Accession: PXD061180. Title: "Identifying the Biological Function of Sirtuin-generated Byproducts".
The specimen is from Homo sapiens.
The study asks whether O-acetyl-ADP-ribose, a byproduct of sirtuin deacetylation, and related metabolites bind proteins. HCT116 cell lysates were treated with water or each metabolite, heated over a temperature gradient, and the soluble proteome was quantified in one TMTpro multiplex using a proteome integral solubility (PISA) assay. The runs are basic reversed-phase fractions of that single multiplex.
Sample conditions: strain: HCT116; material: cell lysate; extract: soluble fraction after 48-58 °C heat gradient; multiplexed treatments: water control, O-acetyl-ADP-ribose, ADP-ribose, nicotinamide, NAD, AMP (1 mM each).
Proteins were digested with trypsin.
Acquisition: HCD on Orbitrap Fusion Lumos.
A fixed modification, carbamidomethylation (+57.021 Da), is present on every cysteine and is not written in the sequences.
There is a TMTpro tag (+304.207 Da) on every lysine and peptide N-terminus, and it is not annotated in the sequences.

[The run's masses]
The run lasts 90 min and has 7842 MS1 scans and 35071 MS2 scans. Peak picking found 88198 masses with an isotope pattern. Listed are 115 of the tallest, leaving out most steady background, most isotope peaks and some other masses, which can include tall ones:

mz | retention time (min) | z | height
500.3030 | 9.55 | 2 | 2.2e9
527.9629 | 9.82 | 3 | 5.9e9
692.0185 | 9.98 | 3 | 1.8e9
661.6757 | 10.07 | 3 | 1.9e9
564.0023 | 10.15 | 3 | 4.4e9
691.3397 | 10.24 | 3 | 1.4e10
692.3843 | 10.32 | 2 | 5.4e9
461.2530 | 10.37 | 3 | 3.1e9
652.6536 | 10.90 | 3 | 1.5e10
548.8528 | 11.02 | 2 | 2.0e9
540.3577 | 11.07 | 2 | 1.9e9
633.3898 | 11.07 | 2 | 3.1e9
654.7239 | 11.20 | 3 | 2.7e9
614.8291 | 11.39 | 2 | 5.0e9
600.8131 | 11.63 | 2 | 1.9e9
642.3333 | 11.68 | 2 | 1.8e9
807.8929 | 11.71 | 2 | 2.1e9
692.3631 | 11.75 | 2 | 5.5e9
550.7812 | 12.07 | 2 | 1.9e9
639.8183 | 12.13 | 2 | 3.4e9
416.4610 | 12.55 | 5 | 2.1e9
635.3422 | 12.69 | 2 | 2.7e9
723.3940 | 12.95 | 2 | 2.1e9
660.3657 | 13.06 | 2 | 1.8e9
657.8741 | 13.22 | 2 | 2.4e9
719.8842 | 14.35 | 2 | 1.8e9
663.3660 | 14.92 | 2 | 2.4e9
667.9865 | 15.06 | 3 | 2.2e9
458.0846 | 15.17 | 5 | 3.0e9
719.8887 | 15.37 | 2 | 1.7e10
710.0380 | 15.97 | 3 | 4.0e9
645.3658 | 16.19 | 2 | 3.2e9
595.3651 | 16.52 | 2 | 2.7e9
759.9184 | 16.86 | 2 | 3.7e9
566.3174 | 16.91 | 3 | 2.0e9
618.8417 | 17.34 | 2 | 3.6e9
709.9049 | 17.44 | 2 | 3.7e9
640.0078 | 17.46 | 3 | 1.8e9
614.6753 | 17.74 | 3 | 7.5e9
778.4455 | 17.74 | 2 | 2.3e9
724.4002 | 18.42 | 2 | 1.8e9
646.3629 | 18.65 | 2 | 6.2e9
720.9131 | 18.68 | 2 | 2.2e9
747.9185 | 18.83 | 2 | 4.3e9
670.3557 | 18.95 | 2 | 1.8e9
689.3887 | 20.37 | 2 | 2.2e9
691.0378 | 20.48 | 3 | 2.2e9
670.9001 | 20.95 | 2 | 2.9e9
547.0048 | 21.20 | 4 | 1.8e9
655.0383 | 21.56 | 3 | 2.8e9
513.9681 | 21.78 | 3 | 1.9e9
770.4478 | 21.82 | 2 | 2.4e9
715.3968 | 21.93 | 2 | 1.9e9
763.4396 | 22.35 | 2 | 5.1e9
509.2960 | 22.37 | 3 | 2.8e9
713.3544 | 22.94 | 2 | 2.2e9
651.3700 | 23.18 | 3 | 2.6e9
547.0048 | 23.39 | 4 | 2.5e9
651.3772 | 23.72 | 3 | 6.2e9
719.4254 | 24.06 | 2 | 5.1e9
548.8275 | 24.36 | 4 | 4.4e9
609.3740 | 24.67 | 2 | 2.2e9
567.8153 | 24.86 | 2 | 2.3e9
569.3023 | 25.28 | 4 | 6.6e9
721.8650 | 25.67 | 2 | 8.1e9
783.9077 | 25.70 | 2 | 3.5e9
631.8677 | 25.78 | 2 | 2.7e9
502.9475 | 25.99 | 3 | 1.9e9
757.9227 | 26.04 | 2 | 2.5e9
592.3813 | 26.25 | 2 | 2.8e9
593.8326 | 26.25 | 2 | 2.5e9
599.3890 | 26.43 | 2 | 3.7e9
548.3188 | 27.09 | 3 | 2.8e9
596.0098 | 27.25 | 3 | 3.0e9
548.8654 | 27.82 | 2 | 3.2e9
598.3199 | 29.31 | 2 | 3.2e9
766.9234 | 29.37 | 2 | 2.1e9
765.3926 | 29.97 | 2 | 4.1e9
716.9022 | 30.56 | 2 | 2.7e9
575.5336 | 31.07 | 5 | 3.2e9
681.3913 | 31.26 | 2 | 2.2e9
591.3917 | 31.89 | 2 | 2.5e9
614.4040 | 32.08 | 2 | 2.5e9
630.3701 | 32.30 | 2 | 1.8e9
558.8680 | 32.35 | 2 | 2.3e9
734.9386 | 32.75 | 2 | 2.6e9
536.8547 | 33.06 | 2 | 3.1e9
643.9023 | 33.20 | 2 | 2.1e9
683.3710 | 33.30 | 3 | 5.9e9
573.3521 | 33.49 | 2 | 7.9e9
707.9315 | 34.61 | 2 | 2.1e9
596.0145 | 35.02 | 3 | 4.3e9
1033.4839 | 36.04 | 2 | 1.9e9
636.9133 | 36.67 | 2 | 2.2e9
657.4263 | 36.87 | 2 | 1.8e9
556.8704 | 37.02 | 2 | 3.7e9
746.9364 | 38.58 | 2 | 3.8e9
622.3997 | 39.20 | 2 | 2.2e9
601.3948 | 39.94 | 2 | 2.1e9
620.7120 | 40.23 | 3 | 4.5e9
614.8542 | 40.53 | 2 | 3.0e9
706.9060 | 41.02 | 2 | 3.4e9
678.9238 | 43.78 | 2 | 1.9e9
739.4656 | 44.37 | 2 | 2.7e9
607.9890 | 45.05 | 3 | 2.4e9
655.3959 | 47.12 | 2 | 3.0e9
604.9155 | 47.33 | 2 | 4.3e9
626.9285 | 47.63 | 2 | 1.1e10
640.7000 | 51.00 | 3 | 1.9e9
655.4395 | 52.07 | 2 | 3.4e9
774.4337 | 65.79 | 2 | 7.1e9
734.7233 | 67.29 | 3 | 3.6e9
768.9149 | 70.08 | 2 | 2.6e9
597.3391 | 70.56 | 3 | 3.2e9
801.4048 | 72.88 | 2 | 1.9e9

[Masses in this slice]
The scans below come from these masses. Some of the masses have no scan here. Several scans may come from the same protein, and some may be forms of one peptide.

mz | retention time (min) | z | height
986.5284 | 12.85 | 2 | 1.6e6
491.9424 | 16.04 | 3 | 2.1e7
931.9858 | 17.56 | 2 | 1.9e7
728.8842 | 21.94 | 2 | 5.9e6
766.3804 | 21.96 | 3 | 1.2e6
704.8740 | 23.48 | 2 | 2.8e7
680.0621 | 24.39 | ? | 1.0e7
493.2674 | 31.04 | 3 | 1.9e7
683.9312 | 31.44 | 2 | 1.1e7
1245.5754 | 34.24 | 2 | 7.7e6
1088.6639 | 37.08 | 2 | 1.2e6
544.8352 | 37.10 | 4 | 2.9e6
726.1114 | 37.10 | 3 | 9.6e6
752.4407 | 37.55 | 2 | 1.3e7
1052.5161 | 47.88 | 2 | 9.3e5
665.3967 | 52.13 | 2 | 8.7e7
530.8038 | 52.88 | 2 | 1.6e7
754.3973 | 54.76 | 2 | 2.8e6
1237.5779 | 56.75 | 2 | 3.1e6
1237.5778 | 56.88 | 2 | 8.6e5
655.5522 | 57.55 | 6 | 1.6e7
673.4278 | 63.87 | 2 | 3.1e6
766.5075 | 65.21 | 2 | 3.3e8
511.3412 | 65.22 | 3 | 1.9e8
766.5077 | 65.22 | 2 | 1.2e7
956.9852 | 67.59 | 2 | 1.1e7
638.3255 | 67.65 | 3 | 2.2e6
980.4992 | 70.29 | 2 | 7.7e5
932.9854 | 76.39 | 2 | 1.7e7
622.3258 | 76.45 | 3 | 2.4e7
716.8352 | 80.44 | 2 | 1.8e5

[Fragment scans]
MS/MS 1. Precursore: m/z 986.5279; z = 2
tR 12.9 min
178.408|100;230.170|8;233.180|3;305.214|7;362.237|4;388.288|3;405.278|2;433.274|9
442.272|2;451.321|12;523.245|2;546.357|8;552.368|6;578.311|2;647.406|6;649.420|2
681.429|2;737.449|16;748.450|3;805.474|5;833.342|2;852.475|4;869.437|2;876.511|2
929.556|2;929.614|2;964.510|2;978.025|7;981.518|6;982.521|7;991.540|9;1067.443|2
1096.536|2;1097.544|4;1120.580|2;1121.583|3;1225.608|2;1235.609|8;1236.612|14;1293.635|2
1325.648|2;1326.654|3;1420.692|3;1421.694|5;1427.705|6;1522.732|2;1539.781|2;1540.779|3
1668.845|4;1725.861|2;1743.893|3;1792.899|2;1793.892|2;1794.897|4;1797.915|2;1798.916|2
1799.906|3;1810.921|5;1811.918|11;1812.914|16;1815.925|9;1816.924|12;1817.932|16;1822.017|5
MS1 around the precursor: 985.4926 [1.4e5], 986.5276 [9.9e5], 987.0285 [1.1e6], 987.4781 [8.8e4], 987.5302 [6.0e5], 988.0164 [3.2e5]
Labelled peaks:
- y1, 451.32
- y2, 552.37
- y4, 737.45
- y5, 852.48
- y6, 981.52
- y7, 1096.54
- y9, 1325.65
- y11, 1539.78
- b1, 362.24
- b2, 433.27
- b3, 546.36
- b4, 647.41
- b5, 748.45
- b6, 876.51
- b7, 991.54
- b8, 1120.58
- b9, 1235.61
- b11, 1420.69
- a2, 405.28
- whole tag, 305.21
- y6 M+1, 982.52
- y9 M+1, 1326.65
- y11 M+1, 1540.78
Sequence: GALTTQDEN[Deamidated]GQTK
ID confidence: very strong, 99%

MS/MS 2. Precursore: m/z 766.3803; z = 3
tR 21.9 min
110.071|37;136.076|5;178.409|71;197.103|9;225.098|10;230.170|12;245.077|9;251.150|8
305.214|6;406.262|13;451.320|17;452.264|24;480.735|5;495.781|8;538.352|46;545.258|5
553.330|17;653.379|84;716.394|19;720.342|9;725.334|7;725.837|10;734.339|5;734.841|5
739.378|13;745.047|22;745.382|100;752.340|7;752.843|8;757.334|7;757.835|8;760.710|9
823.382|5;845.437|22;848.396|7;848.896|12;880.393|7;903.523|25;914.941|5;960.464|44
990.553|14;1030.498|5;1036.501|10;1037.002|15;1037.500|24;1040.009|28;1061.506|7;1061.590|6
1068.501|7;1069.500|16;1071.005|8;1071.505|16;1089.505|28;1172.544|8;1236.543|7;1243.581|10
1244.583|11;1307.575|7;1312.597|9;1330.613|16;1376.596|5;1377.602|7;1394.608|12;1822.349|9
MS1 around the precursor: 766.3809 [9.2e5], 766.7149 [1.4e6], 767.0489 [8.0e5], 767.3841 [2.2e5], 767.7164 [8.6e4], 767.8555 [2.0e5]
Labelled peaks:
- y1, 451.32
- y2, 538.35
- y3, 653.38
- y5, 903.52
- y5^2, 452.26
- y6, 990.55
- y6^2, 495.78
- y7, 1061.59
- b1, 406.26
- b2, 553.33
- b3, 716.39
- b4, 845.44
- b5, 960.46
- b6, 1089.51
- b7, 1236.54
- b8, 1307.58
- b9, 1394.61
- b12^2, 880.39
- b7-CH4SO, 1172.54
- b8-CH4SO, 1243.58
- b9-CH4SO, 1330.61
- b9-H2O, 1376.60
- b10-H2O^2, 757.33
- a6, 1061.51
- p-CH4SO^3, 745.05
- p-NH3^3, 760.71
- int(SH-CO), 197.10
- int(SH), 225.10
- int(ED), 245.08
- int(HL), 251.15
- imm H, 110.07
- imm Y, 136.08
- whole tag, 305.21
- b10-H2O^2 M+1, 757.84
- b8-CH4SO M+1, 1244.58
- b9-H2O M+1, 1377.60
Sequence: TFYEDEM[Oxidation]ASHLDSK
ID confidence: very strong, 99%

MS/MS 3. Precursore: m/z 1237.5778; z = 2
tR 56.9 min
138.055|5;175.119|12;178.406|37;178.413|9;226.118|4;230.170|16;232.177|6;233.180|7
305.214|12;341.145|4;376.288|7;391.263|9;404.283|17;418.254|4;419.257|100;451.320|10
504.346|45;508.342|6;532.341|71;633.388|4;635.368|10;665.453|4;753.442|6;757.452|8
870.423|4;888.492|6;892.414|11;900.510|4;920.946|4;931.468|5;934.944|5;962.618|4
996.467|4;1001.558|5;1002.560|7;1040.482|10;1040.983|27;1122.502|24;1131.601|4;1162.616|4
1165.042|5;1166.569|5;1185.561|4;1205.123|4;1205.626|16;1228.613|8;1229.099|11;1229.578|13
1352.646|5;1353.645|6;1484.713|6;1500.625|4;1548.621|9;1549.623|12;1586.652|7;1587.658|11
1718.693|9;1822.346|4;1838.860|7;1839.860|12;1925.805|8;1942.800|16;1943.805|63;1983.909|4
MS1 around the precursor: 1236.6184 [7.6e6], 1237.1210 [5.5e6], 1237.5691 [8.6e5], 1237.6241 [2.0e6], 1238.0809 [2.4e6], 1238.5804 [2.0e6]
Labelled peaks:
- y7, 892.41
- y9, 1122.50
- y13, 1586.65
- y16, 1942.80
- b1, 419.26
- b2, 532.34
- b4, 757.45
- b5, 888.49
- b9, 1352.65
- b15^2, 1040.48
- a1, 391.26
- a2, 504.35
- int(PQ), 226.12
- int(PDQ), 341.15
- whole tag, 305.21
- b9 M+1, 1353.65
- y13 M+1, 1587.66
Sequence: NIPQMSFDDTEREPDQTF
ID confidence: moderate, 80%

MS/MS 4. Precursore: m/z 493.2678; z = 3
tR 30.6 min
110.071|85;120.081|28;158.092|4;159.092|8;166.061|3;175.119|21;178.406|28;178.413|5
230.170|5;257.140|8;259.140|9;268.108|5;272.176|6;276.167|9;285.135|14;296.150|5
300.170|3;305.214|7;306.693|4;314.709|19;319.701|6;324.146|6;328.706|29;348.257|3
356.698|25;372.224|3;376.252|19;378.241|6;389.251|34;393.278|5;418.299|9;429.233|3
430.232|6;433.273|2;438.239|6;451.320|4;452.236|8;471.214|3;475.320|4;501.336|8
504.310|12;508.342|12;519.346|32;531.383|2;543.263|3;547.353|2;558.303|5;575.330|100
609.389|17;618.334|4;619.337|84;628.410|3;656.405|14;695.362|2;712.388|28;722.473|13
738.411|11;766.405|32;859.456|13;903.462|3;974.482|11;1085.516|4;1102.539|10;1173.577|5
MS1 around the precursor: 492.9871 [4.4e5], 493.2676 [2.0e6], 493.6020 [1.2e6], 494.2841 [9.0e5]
Labelled peaks:
- y1, 175.12
- y2, 276.17
- y3, 389.25
- y4, 575.33
- y5, 712.39
- y5^2, 356.70
- y6, 859.46
- y6^2, 430.23
- y7, 974.48
- y8, 1102.54
- b1, 376.25
- b2, 504.31
- b3, 619.34
- b4, 766.41
- b5, 903.46
- b5^2, 452.24
- y1-NH3, 158.09
- y2-NH3, 259.14
- y3-NH3, 372.22
- y4-NH3, 558.30
- y5-NH3, 695.36
- y8-NH3, 1085.52
- y8-NH3^2, 543.26
- a1, 348.26
- a4, 738.41
- int(FH-CO), 257.14
- int(WL-CO), 272.18
- int(FH), 285.14
- int(HW-CO), 296.15
- int(WL), 300.17
- int(HW), 324.15
- int(FHW), 471.21
- imm H, 110.07
- imm F, 120.08
- imm W, 159.09
- whole tag, 305.21
Sequence: AQDFHWLTR
ID confidence: very strong, 99%

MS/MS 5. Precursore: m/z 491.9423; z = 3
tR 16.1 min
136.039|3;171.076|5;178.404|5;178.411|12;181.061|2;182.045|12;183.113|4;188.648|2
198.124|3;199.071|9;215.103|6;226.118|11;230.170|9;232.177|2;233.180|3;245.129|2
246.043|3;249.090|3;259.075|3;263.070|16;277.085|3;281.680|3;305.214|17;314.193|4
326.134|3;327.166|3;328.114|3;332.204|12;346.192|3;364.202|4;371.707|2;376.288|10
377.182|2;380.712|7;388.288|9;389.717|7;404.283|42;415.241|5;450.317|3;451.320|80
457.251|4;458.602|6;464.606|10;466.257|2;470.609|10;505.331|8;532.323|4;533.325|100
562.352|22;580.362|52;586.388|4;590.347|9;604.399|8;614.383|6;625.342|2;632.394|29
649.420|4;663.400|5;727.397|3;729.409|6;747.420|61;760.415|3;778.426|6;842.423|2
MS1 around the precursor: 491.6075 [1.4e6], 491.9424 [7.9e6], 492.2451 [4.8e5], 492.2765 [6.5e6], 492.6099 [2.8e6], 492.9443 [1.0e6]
Labelled peaks:
- y1, 451.32
- y2, 580.36
- y3, 727.40
- y3^2, 364.20
- y4, 842.42
- b1, 404.28
- b2, 533.33
- b3, 632.39
- b4, 747.42
- y2-H2O, 562.35
- y2-H2O^2, 281.68
- y3-CH4SO, 663.40
- y3-CH4SO^2, 332.20
- y4-CH4SO, 778.43
- b3-H2O, 614.38
- b4-H2O, 729.41
- a1, 376.29
- a2, 505.33
- a3, 604.40
- p-CH4SO^3, 470.61
- int(VD), 215.10
- int(M[Oxidation]E-CO), 249.09
- int(M[Oxidation]E-H2O), 259.08
- int(DM[Oxidation]), 263.07
- int(M[Oxidation]E), 277.09
- whole tag, 305.21
Sequence: VEVDM[Oxidation]EK
ID confidence: very strong, 99%

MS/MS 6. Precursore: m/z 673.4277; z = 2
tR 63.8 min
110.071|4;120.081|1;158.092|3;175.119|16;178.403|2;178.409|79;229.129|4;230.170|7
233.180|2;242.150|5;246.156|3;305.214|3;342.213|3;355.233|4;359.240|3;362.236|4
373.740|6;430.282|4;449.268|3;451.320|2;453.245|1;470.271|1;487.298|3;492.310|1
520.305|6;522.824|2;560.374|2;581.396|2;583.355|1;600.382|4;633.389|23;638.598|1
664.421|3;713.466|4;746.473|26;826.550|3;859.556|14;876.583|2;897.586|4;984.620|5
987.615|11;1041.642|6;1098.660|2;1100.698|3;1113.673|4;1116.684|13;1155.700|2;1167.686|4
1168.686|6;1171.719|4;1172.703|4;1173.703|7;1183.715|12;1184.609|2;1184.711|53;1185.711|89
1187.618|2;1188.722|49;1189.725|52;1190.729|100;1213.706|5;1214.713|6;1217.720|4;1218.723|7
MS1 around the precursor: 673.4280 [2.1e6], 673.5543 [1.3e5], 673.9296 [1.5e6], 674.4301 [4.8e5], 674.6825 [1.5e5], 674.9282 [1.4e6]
Labelled peaks:
- y1, 175.12
- y2, 246.16
- y3, 359.24
- y4, 487.30
- y5, 600.38
- y6, 713.47
- y7, 826.55
- y8, 897.59
- y9, 984.62
- b1, 362.24
- b2, 449.27
- b3, 520.31
- b4, 633.39
- b5, 746.47
- b6, 859.56
- b7, 987.62
- b8, 1100.70
- y1-NH3, 158.09
- y2-NH3, 229.13
- y3-NH3, 342.21
- y4-NH3, 470.27
- y5-NH3, 583.36
- a3, 492.31
- p-H2O^2, 664.42
- int(ILQ), 355.23
- whole tag, 305.21
Sequence: GSALILQLAR
ID confidence: very strong, 99%

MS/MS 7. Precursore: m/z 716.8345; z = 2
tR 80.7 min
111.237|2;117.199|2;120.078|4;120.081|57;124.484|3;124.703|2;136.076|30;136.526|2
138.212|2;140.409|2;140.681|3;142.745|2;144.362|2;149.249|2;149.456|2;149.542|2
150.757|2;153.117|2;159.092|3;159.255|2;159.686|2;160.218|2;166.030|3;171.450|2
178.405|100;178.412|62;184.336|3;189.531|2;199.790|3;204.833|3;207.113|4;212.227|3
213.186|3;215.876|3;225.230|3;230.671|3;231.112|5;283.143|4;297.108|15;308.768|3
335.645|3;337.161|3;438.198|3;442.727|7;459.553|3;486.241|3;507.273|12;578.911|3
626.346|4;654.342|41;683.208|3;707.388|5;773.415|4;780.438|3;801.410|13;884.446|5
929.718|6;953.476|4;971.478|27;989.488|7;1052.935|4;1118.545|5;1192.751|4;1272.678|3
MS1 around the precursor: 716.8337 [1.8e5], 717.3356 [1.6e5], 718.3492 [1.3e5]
Labelled peaks:
- y2, 297.11
- b2, 507.27
- b3, 654.34
- b4, 801.41
- b6, 989.49
- b5-H2O, 884.45
- b6-H2O, 971.48
- b7-H2O, 1118.55
- a3, 626.35
- a4, 773.42
- imm F, 120.08
- imm Y, 136.08
Sequence: SDFFTSFYD
ID confidence: very strong, 99%

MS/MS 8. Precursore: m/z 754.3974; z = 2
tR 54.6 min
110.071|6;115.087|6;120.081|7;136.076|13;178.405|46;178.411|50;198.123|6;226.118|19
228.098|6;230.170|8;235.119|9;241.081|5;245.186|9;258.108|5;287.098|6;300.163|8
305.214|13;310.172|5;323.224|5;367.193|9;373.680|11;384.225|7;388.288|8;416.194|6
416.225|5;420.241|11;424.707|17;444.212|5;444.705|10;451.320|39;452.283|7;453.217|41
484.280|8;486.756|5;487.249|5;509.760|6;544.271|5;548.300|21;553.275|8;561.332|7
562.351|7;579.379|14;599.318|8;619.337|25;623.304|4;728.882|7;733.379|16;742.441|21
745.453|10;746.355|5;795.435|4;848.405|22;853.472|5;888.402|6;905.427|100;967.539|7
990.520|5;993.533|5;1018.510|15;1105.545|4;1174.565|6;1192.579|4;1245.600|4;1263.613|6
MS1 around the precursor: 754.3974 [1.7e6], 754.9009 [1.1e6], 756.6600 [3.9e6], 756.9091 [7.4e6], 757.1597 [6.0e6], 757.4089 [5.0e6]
Labelled peaks:
- y2, 245.19
- b1, 420.24
- b2, 548.30
- b3, 619.34
- b4, 733.38
- b5, 848.41
- b6, 905.43
- b7, 1018.51
- b8, 1105.55
- b9, 1192.58
- b10, 1263.61
- b6-NH3, 888.40
- b9-H2O, 1174.57
- b10-H2O, 1245.60
- a7, 990.52
- int(NDG), 287.10
- whole tag, 305.21
Sequence: DQANDGLSSALL
ID confidence: very strong, 99%

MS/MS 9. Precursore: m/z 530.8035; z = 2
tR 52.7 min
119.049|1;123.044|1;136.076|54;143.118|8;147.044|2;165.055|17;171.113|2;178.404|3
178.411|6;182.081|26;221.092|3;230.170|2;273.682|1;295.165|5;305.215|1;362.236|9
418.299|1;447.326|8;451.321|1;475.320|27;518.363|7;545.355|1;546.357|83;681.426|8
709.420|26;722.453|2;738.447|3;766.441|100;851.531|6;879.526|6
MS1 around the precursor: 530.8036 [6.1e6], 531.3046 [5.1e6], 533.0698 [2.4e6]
Labelled peaks:
- y1, 182.08
- y2, 295.17
- b1, 362.24
- b2, 475.32
- b3, 546.36
- b4, 709.42
- b5, 766.44
- b6, 879.53
- a2, 447.33
- a3, 518.36
- a4, 681.43
- a5, 738.45
- a6, 851.53
- int(GL-CO), 143.12
- int(GL), 171.11
- int(YG), 221.09
- imm Y, 136.08
- whole tag, 305.22
Sequence: GLAYGLY
ID confidence: very strong, 99%

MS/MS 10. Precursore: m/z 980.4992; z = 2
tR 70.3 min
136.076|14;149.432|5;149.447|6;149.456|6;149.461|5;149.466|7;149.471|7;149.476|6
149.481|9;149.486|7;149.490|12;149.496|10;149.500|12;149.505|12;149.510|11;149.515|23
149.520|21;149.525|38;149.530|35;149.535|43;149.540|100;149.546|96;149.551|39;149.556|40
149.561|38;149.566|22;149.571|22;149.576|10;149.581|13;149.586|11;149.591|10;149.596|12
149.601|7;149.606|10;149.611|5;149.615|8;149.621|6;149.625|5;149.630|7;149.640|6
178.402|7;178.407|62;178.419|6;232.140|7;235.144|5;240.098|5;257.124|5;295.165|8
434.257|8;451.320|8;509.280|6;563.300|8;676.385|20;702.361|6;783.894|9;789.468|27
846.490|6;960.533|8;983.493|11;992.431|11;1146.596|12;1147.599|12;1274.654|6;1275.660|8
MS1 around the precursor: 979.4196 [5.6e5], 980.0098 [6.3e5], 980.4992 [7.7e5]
Labelled peaks: nothing assigned
Sequence: unknown

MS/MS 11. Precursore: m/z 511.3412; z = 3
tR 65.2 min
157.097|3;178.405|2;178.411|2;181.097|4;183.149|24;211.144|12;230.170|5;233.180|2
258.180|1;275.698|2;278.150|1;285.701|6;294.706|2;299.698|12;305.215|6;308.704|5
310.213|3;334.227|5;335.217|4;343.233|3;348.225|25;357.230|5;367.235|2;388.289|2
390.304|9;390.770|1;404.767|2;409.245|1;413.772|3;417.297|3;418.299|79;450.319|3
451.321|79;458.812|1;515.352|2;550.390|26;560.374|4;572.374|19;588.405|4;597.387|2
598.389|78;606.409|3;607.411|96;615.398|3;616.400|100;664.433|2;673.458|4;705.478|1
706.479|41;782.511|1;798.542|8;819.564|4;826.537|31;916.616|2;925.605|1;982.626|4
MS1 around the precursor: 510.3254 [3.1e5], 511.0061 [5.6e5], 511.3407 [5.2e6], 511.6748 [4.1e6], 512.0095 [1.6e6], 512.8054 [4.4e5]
Labelled peaks:
- y1, 451.32
- y2, 550.39
- y2^2, 275.70
- y3, 607.41
- y4, 706.48
- y5, 819.56
- y6, 916.62
- y6^2, 458.81
- b1, 418.30
- b2, 515.35
- b3, 616.40
- b5, 826.54
- b6, 925.61
- b7, 982.63
- b3-H2O, 598.39
- a1, 390.30
- a3, 588.41
- a5, 798.54
- int(VG), 157.10
- int(PI-CO), 183.15
- int(PI), 211.14
- int(PIV), 310.21
- int(PIVG), 367.24
- int(PTPI), 409.25
- whole tag, 305.22
Sequence: IPTPIVGVK
ID confidence: very strong, 99%

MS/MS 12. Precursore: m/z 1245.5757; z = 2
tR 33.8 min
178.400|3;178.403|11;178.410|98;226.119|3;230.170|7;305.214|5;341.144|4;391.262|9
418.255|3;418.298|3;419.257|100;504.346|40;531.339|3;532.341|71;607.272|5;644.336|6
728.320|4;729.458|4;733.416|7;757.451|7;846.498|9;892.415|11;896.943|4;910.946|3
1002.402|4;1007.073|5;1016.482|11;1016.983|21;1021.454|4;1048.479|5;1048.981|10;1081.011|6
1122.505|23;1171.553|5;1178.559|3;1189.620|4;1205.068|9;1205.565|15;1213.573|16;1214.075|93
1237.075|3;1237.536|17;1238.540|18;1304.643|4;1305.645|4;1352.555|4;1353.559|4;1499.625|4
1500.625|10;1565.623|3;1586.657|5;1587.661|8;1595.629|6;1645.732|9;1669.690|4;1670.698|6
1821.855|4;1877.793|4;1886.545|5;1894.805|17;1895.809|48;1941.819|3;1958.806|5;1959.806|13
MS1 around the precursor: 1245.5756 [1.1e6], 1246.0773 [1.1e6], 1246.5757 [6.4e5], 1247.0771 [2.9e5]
Labelled peaks:
- y5, 607.27
- y7, 892.42
- y8, 1021.45
- y9, 1122.51
- y10, 1237.54
- y11, 1352.56
- y12, 1499.63
- y13, 1586.66
- y16, 1958.81
- b1, 419.26
- b2, 532.34
- b4, 757.45
- b15^2, 1048.48
- y14-CH4SO, 1669.69
- y16-CH4SO, 1894.81
- b8-CH4SO, 1189.62
- b9-CH4SO, 1304.64
- a1, 391.26
- a2, 504.35
- a4, 729.46
- p-CH4SO^2, 1213.57
- int(PDQ), 341.14
- whole tag, 305.21
- b15^2 M+1, 1048.98
- y10 M+1, 1238.54
- b9-CH4SO M+1, 1305.65
- y11 M+1, 1353.56
- y13 M+1, 1587.66
- y14-CH4SO M+1, 1670.70
Sequence: NIPQM[Oxidation]SFDDTEREPDQTF
ID confidence: very strong, 99%

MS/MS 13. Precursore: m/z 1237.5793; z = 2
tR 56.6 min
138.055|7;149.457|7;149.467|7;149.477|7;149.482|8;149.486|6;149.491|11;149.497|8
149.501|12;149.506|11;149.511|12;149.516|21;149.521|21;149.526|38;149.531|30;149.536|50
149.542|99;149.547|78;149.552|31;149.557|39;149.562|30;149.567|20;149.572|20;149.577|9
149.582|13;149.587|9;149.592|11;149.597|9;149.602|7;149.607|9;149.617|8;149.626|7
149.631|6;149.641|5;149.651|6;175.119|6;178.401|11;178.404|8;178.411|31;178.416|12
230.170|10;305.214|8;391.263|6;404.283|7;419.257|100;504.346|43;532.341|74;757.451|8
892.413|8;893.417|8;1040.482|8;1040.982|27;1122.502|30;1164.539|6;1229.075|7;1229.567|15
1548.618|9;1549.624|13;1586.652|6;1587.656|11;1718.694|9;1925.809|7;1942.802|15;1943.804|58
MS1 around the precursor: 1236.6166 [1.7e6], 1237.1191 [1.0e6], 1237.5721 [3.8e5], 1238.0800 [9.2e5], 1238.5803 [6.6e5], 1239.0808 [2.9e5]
Relative to scan 12, the neutral mass is about 15.99 Da lighter. Shared peaks include that scan's b1, b2, b4, y7, y9 and y13. Shifted by that mass, divided by the ion's charge: that scan's b15^2 to 1040.48, y16 to 1942.80.
Labelled peaks:
- y7, 892.41
- y9, 1122.50
- y13, 1586.65
- y16, 1942.80
- b1, 419.26
- b2, 532.34
- b4, 757.45
- b15^2, 1040.48
- a1, 391.26
- a2, 504.35
- whole tag, 305.21
- y7 M+1, 893.42
Sequence: NIPQMSFDDTEREPDQTF
ID confidence: moderate, 75%

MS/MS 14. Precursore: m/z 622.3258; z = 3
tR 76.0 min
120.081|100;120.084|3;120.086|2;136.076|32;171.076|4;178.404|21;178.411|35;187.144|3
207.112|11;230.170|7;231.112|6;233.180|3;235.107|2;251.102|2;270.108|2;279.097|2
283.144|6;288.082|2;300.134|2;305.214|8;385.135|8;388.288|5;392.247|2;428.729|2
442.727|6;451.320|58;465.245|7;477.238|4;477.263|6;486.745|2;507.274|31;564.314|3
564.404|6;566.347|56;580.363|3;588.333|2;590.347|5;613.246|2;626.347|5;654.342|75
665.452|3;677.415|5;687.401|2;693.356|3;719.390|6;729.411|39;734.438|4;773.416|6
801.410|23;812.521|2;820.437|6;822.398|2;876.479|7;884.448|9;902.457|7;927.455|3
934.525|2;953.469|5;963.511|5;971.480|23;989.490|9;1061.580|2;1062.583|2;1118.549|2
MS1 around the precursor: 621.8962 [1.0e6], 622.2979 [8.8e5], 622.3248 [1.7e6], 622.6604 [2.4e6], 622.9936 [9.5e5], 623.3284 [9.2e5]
Compared with scan 7, the neutral mass is about 432.30 Da heavier. Recurring here: that scan's b2, b3, b4 and b6. Moved by the same mass: scan 7's y2 to 729.41 (y3 here).
Labelled peaks:
- y1, 451.32
- y2, 566.35
- y3, 729.41
- y4, 876.48
- y5, 963.51
- b1, 392.25
- b2, 507.27
- b3, 654.34
- b4, 801.41
- b5, 902.46
- b6, 989.49
- b5-H2O, 884.45
- b6-H2O, 971.48
- b7-H2O, 1118.55
- a3, 626.35
- a4, 773.42
- int(SF-CO), 207.11
- int(SF), 235.11
- int(YD-CO), 251.10
- int(YD), 279.10
- imm F, 120.08
- imm Y, 136.08
- whole tag, 305.21
Sequence: SDFFTSFYDK
ID confidence: very strong, 99%

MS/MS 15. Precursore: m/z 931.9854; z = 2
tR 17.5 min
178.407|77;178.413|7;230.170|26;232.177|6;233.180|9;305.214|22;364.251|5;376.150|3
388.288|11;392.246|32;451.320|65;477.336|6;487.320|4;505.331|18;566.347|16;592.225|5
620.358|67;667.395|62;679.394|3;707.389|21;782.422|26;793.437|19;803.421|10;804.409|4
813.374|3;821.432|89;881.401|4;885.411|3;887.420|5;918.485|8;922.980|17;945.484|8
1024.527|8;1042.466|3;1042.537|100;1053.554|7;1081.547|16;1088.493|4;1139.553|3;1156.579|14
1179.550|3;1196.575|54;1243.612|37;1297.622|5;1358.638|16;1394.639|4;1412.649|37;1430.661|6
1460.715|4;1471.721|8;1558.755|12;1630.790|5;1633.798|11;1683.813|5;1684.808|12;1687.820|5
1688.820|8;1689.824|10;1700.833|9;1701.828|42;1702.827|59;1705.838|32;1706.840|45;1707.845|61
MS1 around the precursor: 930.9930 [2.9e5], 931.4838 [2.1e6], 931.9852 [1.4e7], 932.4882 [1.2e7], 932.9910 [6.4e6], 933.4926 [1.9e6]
Labelled peaks:
- y1, 451.32
- y2, 566.35
- y3, 667.40
- y4, 782.42
- y5, 945.48
- y6, 1042.54
- y7, 1156.58
- y8, 1243.61
- y9, 1358.64
- y10, 1471.72
- b1, 392.25
- b2, 505.33
- b3, 620.36
- b4, 707.39
- b5, 821.43
- b6, 918.49
- b7, 1081.55
- b8, 1196.58
- b9, 1297.62
- b10, 1412.65
- y6-H2O, 1024.53
- y7-NH3, 1139.55
- b2-H2O, 487.32
- b5-H2O, 803.42
- b5-NH3, 804.41
- b8-NH3, 1179.55
- b10-H2O, 1394.64
- a1, 364.25
- a2, 477.34
- a4, 679.39
- a5, 793.44
- a7, 1053.55
- p-H2O^2, 922.98
- int(PYD), 376.15
- int(PYDTD), 592.23
- whole tag, 305.21
Sequence: SIDSNPYDTDK
ID confidence: very strong, 99%

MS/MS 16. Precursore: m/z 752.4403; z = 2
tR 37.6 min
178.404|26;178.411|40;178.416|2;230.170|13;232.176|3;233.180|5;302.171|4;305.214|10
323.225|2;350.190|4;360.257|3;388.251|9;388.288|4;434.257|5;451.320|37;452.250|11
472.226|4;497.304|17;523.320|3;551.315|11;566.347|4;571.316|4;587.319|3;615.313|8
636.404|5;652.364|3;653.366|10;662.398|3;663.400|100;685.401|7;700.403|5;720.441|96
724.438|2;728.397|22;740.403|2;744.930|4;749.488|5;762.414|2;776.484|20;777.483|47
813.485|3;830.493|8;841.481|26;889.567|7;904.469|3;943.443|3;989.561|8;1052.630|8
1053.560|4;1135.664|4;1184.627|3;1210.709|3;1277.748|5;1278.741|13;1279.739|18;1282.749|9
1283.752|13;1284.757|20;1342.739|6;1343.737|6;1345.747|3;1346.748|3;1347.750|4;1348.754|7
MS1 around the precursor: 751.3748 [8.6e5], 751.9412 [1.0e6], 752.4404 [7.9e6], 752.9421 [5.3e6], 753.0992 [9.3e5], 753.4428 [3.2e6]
Labelled peaks:
- y1, 451.32
- y2, 566.35
- y3, 663.40
- y4, 776.48
- y5, 889.57
- y6, 1052.63
- b1, 452.25
- b2, 615.31
- b3, 728.40
- b4, 841.48
- b6, 1053.56
- b2-CH4SO, 551.32
- b4-CH4SO, 777.48
- b6-CH4SO, 989.56
- a2, 587.32
- a3, 700.40
- a4, 813.49
- p-CH4SO^2, 720.44
- whole tag, 305.21
Sequence: M[Oxidation]YLLPDK
ID confidence: very strong, 99%

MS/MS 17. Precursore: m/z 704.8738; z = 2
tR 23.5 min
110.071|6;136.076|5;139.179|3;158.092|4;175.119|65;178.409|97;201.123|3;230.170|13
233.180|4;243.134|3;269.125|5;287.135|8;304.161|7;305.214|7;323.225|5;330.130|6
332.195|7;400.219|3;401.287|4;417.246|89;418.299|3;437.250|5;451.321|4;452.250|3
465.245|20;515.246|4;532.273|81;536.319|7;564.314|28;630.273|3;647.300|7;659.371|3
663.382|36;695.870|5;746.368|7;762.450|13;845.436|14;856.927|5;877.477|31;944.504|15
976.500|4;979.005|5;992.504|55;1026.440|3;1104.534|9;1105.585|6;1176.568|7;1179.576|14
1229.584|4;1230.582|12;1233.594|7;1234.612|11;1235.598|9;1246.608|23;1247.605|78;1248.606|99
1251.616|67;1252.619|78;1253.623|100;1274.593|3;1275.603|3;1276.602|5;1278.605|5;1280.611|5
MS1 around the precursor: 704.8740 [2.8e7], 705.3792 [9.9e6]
Labelled peaks:
- y1, 175.12
- y2, 304.16
- y3, 417.25
- y4, 532.27
- y5, 647.30
- y6, 746.37
- y7, 845.44
- y8, 944.50
- b1, 465.25
- b2, 564.31
- b3, 663.38
- b4, 762.45
- b5, 877.48
- b6, 992.50
- b7, 1105.59
- y1-NH3, 158.09
- y2-NH3, 287.14
- y3-NH3, 400.22
- y4-NH3, 515.25
- y5-NH3, 630.27
- a1, 437.25
- a2, 536.32
- p-H2O^2, 695.87
- int(IE), 243.13
- int(VDD), 330.13
- whole tag, 305.21
Sequence: CVVVDDIER
ID confidence: very strong, 99%

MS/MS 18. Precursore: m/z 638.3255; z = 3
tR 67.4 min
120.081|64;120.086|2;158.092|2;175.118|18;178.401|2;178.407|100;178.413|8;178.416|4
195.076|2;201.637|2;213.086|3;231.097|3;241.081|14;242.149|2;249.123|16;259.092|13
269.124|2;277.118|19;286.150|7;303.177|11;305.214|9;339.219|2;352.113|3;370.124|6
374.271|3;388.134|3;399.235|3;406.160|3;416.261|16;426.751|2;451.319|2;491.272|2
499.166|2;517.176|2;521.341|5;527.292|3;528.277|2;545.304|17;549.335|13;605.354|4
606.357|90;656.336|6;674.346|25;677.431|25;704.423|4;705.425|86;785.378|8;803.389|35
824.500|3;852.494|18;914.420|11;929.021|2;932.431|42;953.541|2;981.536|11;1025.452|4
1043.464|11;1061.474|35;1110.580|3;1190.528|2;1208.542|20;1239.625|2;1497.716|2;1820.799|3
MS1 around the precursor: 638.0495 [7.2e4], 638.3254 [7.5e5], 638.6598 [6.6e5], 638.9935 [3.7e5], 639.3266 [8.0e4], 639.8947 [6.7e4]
Labelled peaks:
- y1, 175.12
- y2, 303.18
- y3, 416.26
- y4, 545.30
- y5, 674.35
- y6, 803.39
- y7, 932.43
- y8, 1061.47
- y9, 1208.54
- b2, 549.34
- b3, 606.36
- b4, 705.43
- b5, 852.49
- b6, 981.54
- b7, 1110.58
- b8, 1239.63
- b10, 1497.72
- y1-NH3, 158.09
- y2-NH3, 286.15
- y3-NH3, 399.24
- y4-H2O, 527.29
- y4-NH3, 528.28
- y5-H2O, 656.34
- y6-H2O, 785.38
- y7-H2O, 914.42
- y8-H2O, 1043.46
- y9-H2O, 1190.53
- a1, 374.27
- a2, 521.34
- a4, 677.43
- a5, 824.50
- a6, 953.54
- int(EE-CO), 231.10
- int(EE-H2O), 241.08
- int(LQ), 242.15
- int(FE-CO), 249.12
- int(EE), 259.09
- int(FE), 277.12
- int(EEE-H2O), 370.12
- int(EEE), 388.13
- int(FEE), 406.16
- int(EEEE), 517.18
- imm F, 120.08
- whole tag, 305.21
Sequence: PFGVFEEEEELQR
ID confidence: very strong, 99%

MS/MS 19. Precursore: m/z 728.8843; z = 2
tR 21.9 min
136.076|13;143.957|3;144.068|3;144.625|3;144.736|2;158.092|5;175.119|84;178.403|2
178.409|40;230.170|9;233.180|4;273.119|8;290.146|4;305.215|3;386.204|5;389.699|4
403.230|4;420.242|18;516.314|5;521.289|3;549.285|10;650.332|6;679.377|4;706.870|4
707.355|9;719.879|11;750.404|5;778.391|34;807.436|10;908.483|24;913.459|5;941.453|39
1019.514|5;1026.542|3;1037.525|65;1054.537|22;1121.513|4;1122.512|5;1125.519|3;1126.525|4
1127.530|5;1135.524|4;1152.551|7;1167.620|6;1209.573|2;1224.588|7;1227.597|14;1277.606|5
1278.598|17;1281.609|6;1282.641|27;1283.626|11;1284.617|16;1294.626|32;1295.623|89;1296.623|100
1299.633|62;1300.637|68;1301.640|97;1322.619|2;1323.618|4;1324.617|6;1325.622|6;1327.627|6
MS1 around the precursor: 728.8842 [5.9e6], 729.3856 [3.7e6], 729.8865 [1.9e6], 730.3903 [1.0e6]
Labelled peaks:
- y1, 175.12
- y2, 290.15
- y3, 403.23
- y4, 516.31
- y5, 679.38
- y7, 807.44
- y8, 908.48
- y9, 1037.53
- b1, 420.24
- b2, 549.29
- b3, 650.33
- b4, 707.36
- b5, 778.39
- b6, 941.45
- b7, 1054.54
- b8, 1167.62
- b9, 1282.64
- y1-NH3, 158.09
- y2-NH3, 273.12
- y3-NH3, 386.20
- y9-H2O, 1019.51
- a2, 521.29
- a6, 913.46
- a7, 1026.54
- p-H2O^2, 719.88
- imm Y, 136.08
- whole tag, 305.22
Sequence: DETGAYLIDR
ID confidence: very strong, 99%

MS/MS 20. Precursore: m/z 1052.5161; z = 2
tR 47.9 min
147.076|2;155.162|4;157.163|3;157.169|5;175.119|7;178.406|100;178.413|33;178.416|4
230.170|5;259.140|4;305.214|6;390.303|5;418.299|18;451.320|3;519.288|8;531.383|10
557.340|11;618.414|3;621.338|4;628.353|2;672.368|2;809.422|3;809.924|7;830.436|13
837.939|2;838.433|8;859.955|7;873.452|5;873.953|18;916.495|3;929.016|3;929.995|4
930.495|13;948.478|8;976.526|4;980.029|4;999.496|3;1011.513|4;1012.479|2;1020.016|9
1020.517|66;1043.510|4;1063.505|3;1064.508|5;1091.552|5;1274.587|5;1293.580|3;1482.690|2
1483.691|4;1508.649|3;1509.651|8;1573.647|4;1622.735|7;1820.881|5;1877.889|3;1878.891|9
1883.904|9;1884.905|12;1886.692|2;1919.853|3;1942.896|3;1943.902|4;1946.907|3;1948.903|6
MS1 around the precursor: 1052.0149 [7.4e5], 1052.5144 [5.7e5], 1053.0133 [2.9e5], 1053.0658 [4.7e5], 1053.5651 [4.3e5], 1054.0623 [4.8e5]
Labelled peaks:
- y1, 175.12
- y5, 621.34
- y8, 1012.48
- b1, 418.30
- b2, 531.38
- b3, 618.41
- b6, 976.53
- b7, 1091.55
- b10, 1482.69
- y2-NH3, 259.14
- y5-CH4SO, 557.34
- y6-CH4SO, 672.37
- y8-CH4SO, 948.48
- y9-CH4SO, 1063.51
- y13-CH4SO, 1508.65
- a1, 390.30
- p-CH4SO^2, 1020.02
- p-NH3^2, 1043.51
- whole tag, 305.21
- p-CH4SO^2 M+1, 1020.52
- y9-CH4SO M+1, 1064.51
- b10 M+1, 1483.69
- y13-CH4SO M+1, 1509.65
Sequence: LISENDDFEDM[Oxidation]VVTR via the M+1 peak
ID confidence: moderate, 80%

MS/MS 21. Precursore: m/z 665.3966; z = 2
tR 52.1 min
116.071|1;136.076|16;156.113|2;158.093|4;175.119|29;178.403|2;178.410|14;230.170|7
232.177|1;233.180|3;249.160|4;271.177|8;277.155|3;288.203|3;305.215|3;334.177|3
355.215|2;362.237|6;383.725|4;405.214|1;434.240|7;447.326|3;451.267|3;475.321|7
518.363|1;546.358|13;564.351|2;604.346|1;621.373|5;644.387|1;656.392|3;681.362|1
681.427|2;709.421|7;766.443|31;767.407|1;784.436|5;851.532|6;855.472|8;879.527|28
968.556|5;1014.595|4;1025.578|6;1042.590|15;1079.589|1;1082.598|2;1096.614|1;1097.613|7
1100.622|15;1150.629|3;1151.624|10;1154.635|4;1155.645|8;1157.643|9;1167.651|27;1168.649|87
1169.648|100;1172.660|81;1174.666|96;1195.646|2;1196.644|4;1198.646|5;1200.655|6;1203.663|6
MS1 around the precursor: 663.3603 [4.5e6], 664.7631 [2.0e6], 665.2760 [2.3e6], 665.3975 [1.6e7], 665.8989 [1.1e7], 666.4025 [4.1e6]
Relative to scan 9, this peptide measures about 269.19 Da heavier. The peaks in common include that scan's b1, b2, b3, b4, b5 and b6. Shifted by that mass: that scan's y1 to 451.27 (y3 here), y2 to 564.35 (y4 here).
Labelled peaks:
- y1, 175.12
- y2, 288.20
- y3, 451.27
- y4, 564.35
- y5, 621.37
- y6, 784.44
- y7, 855.47
- y8, 968.56
- b1, 362.24
- b2, 475.32
- b3, 546.36
- b4, 709.42
- b5, 766.44
- b6, 879.53
- b7, 1042.59
- y1-NH3, 158.09
- y2-NH3, 271.18
- y3-NH3, 434.24
- y5-NH3, 604.35
- y6-NH3, 767.41
- a2, 447.33
- a3, 518.36
- a4, 681.43
- a6, 851.53
- a7, 1014.60
- p-H2O^2, 656.39
- int(YGL), 334.18
- int(LAYG), 405.21
- imm Y, 136.08
- whole tag, 305.22
Sequence: GLAYGLYLR
ID confidence: very strong, 99%

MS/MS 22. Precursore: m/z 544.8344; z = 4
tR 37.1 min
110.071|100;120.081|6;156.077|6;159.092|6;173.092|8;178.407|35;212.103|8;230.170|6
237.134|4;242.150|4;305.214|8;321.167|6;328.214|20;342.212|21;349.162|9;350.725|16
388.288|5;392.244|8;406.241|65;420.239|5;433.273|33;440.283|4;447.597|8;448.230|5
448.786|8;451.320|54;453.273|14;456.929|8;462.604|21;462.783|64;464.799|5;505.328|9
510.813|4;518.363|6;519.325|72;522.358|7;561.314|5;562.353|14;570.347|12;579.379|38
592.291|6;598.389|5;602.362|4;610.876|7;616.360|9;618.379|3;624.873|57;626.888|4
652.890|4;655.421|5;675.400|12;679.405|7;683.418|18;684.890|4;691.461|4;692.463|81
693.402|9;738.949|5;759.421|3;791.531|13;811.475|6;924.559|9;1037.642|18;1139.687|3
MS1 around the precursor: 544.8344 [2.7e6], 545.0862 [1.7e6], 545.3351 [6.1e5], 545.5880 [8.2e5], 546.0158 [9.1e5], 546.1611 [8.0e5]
Labelled peaks:
- y1, 451.32
- y2, 579.38
- y3, 692.46
- y4, 791.53
- y5^2, 464.80
- y7, 1139.69
- y7^2, 570.35
- y8^2, 626.89
- b1, 433.27
- b3, 683.42
- b3^2, 342.21
- b4, 811.48
- b4^2, 406.24
- b5, 924.56
- b5^2, 462.78
- b6, 1037.64
- b6^2, 519.33
- b8^2, 624.87
- b9^2, 693.40
- b9^3, 462.60
- y2-NH3, 562.35
- y8-NH3^2, 618.38
- y10-NH3^2, 738.95
- b6-NH3^2, 510.81
- b8-NH3^2, 616.36
- b9-NH3^2, 684.89
- a2, 518.36
- a3, 655.42
- int(PN), 212.10
- int(HV), 237.13
- int(QL), 242.15
- int(PNH), 349.16
- int(PNHV), 448.23
- int(PNHVL), 561.31
- imm H, 110.07
- whole tag, 305.21
Sequence: QLHQLLPNHVLQK
ID confidence: very strong, 99%

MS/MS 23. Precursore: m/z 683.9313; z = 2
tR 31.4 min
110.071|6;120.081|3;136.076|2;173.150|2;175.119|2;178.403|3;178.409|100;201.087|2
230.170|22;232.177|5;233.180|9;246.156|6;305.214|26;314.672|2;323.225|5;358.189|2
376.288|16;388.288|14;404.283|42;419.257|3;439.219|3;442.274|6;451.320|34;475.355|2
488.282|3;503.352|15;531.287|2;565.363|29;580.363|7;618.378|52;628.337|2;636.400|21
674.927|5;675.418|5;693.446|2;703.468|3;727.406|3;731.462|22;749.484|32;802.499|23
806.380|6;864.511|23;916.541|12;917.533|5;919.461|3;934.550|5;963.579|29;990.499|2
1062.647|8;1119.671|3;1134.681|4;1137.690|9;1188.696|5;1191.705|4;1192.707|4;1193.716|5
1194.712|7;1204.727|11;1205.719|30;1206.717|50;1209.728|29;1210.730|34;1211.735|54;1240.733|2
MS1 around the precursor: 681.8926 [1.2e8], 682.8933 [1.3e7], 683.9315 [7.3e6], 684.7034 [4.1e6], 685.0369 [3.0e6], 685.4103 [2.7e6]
Labelled peaks:
- y1, 451.32
- y2, 565.36
- y3, 636.40
- y4, 749.48
- y5, 864.51
- y6, 963.58
- b1, 404.28
- b2, 503.35
- b3, 618.38
- b4, 731.46
- b5, 802.50
- b6, 916.54
- a1, 376.29
- a2, 475.36
- a4, 703.47
- p-H2O^2, 674.93
- p-NH3^2, 675.42
- whole tag, 305.21
Sequence: VVDLANK
ID confidence: very strong, 99%

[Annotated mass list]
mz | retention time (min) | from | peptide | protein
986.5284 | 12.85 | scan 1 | GALTTQDEN[Deamidated]GQTK | AKAP8L
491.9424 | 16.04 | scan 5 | VEVDM[Oxidation]EK | NSF (or a close relative)
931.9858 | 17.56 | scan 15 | SIDSNPYDTDK | NSF
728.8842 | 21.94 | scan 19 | DETGAYLIDR | KCTD2 (or a close relative)
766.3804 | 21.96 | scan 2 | TFYEDEM[Oxidation]ASHLDSK | AKAP8L
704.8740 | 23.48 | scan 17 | CVVVDDIER | NSF
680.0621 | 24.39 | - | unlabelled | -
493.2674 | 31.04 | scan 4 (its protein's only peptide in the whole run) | AQDFHWLTR | HACL1 (rests on one peptide)
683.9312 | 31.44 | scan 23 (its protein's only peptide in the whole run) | VVDLANK | ESRP1 (rests on one peptide)
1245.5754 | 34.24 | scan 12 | NIPQM[Oxidation]SFDDTEREPDQTF | PITHD1
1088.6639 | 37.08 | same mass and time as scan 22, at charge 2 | QLHQLLPNHVLQK | PAPOLA
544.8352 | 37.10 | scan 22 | QLHQLLPNHVLQK | PAPOLA
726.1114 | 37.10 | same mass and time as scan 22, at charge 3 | QLHQLLPNHVLQK | PAPOLA
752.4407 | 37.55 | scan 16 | M[Oxidation]YLLPDK | ESYT2 (or a close relative)
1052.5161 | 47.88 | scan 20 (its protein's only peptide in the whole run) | LISENDDFEDM[Oxidation]VVTR via the M+1 peak (uncertain) | ACTR6, if the peptide is right (rests on one peptide)
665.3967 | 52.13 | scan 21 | GLAYGLYLR | PITHD1
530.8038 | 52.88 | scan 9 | GLAYGLY | PITHD1
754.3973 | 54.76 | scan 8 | DQANDGLSSALL | ESYT2 (or a close relative)
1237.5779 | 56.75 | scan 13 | NIPQMSFDDTEREPDQTF (uncertain) | PITHD1, if the peptide is right
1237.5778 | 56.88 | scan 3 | NIPQMSFDDTEREPDQTF (uncertain) | PITHD1, if the peptide is right
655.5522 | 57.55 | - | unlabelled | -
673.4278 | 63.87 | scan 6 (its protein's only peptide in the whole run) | GSALILQLAR | KIFAP3 (rests on one peptide)
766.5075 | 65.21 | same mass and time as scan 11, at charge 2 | IPTPIVGVK | PAPOLA
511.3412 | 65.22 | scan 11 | IPTPIVGVK | PAPOLA
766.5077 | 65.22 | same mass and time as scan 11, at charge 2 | IPTPIVGVK | PAPOLA
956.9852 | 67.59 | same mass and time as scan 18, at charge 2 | PFGVFEEEEELQR | PAPOLA (or a close relative)
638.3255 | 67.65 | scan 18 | PFGVFEEEEELQR | PAPOLA (or a close relative)
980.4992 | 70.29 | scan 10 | unlabelled | -
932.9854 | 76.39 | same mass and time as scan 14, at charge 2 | SDFFTSFYDK | PAPOLA
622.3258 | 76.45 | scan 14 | SDFFTSFYDK | PAPOLA
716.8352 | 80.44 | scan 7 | SDFFTSFYD | PAPOLA

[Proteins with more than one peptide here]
- Scans 1 and 2: 2 peptides of A-kinase anchor protein 8-like (AKAP8L, Q9ULX6). These scans cover residues 350-362 and 398-411 of its 646 residues.
- Scans 5, 15 and 17: 3 peptides of Vesicle-fusing ATPase (NSF, P46459). These scans cover residues 106-116, 463-469 and 599-607 of its 744 residues. 1 of the peptides could also come from a close relative.
- Scans 7, 11, 14, 18 and 22: 5 peptides of Poly(A) polymerase alpha (PAPOLA, P51003). These scans cover residues 48-60, 127-136, 492-504 and 642-650 of its 745 residues. 1 of the peptides could also come from a close relative.
- Scans 8 and 16: 2 peptides of Isoform 6 of Extended synaptotagmin-2 (ESYT2, A0FGR8-6). These scans cover residues 527-538 and 848-854 of its 942 residues. Each could also come from a close relative.
- Scans 9, 12 and 21: 3 peptides of PITH domain-containing protein 1 (PITHD1, Q9GZP4). These scans cover residues 26-34 and 110-127 of its 211 residues. Scans 3 and 13 may belong here too.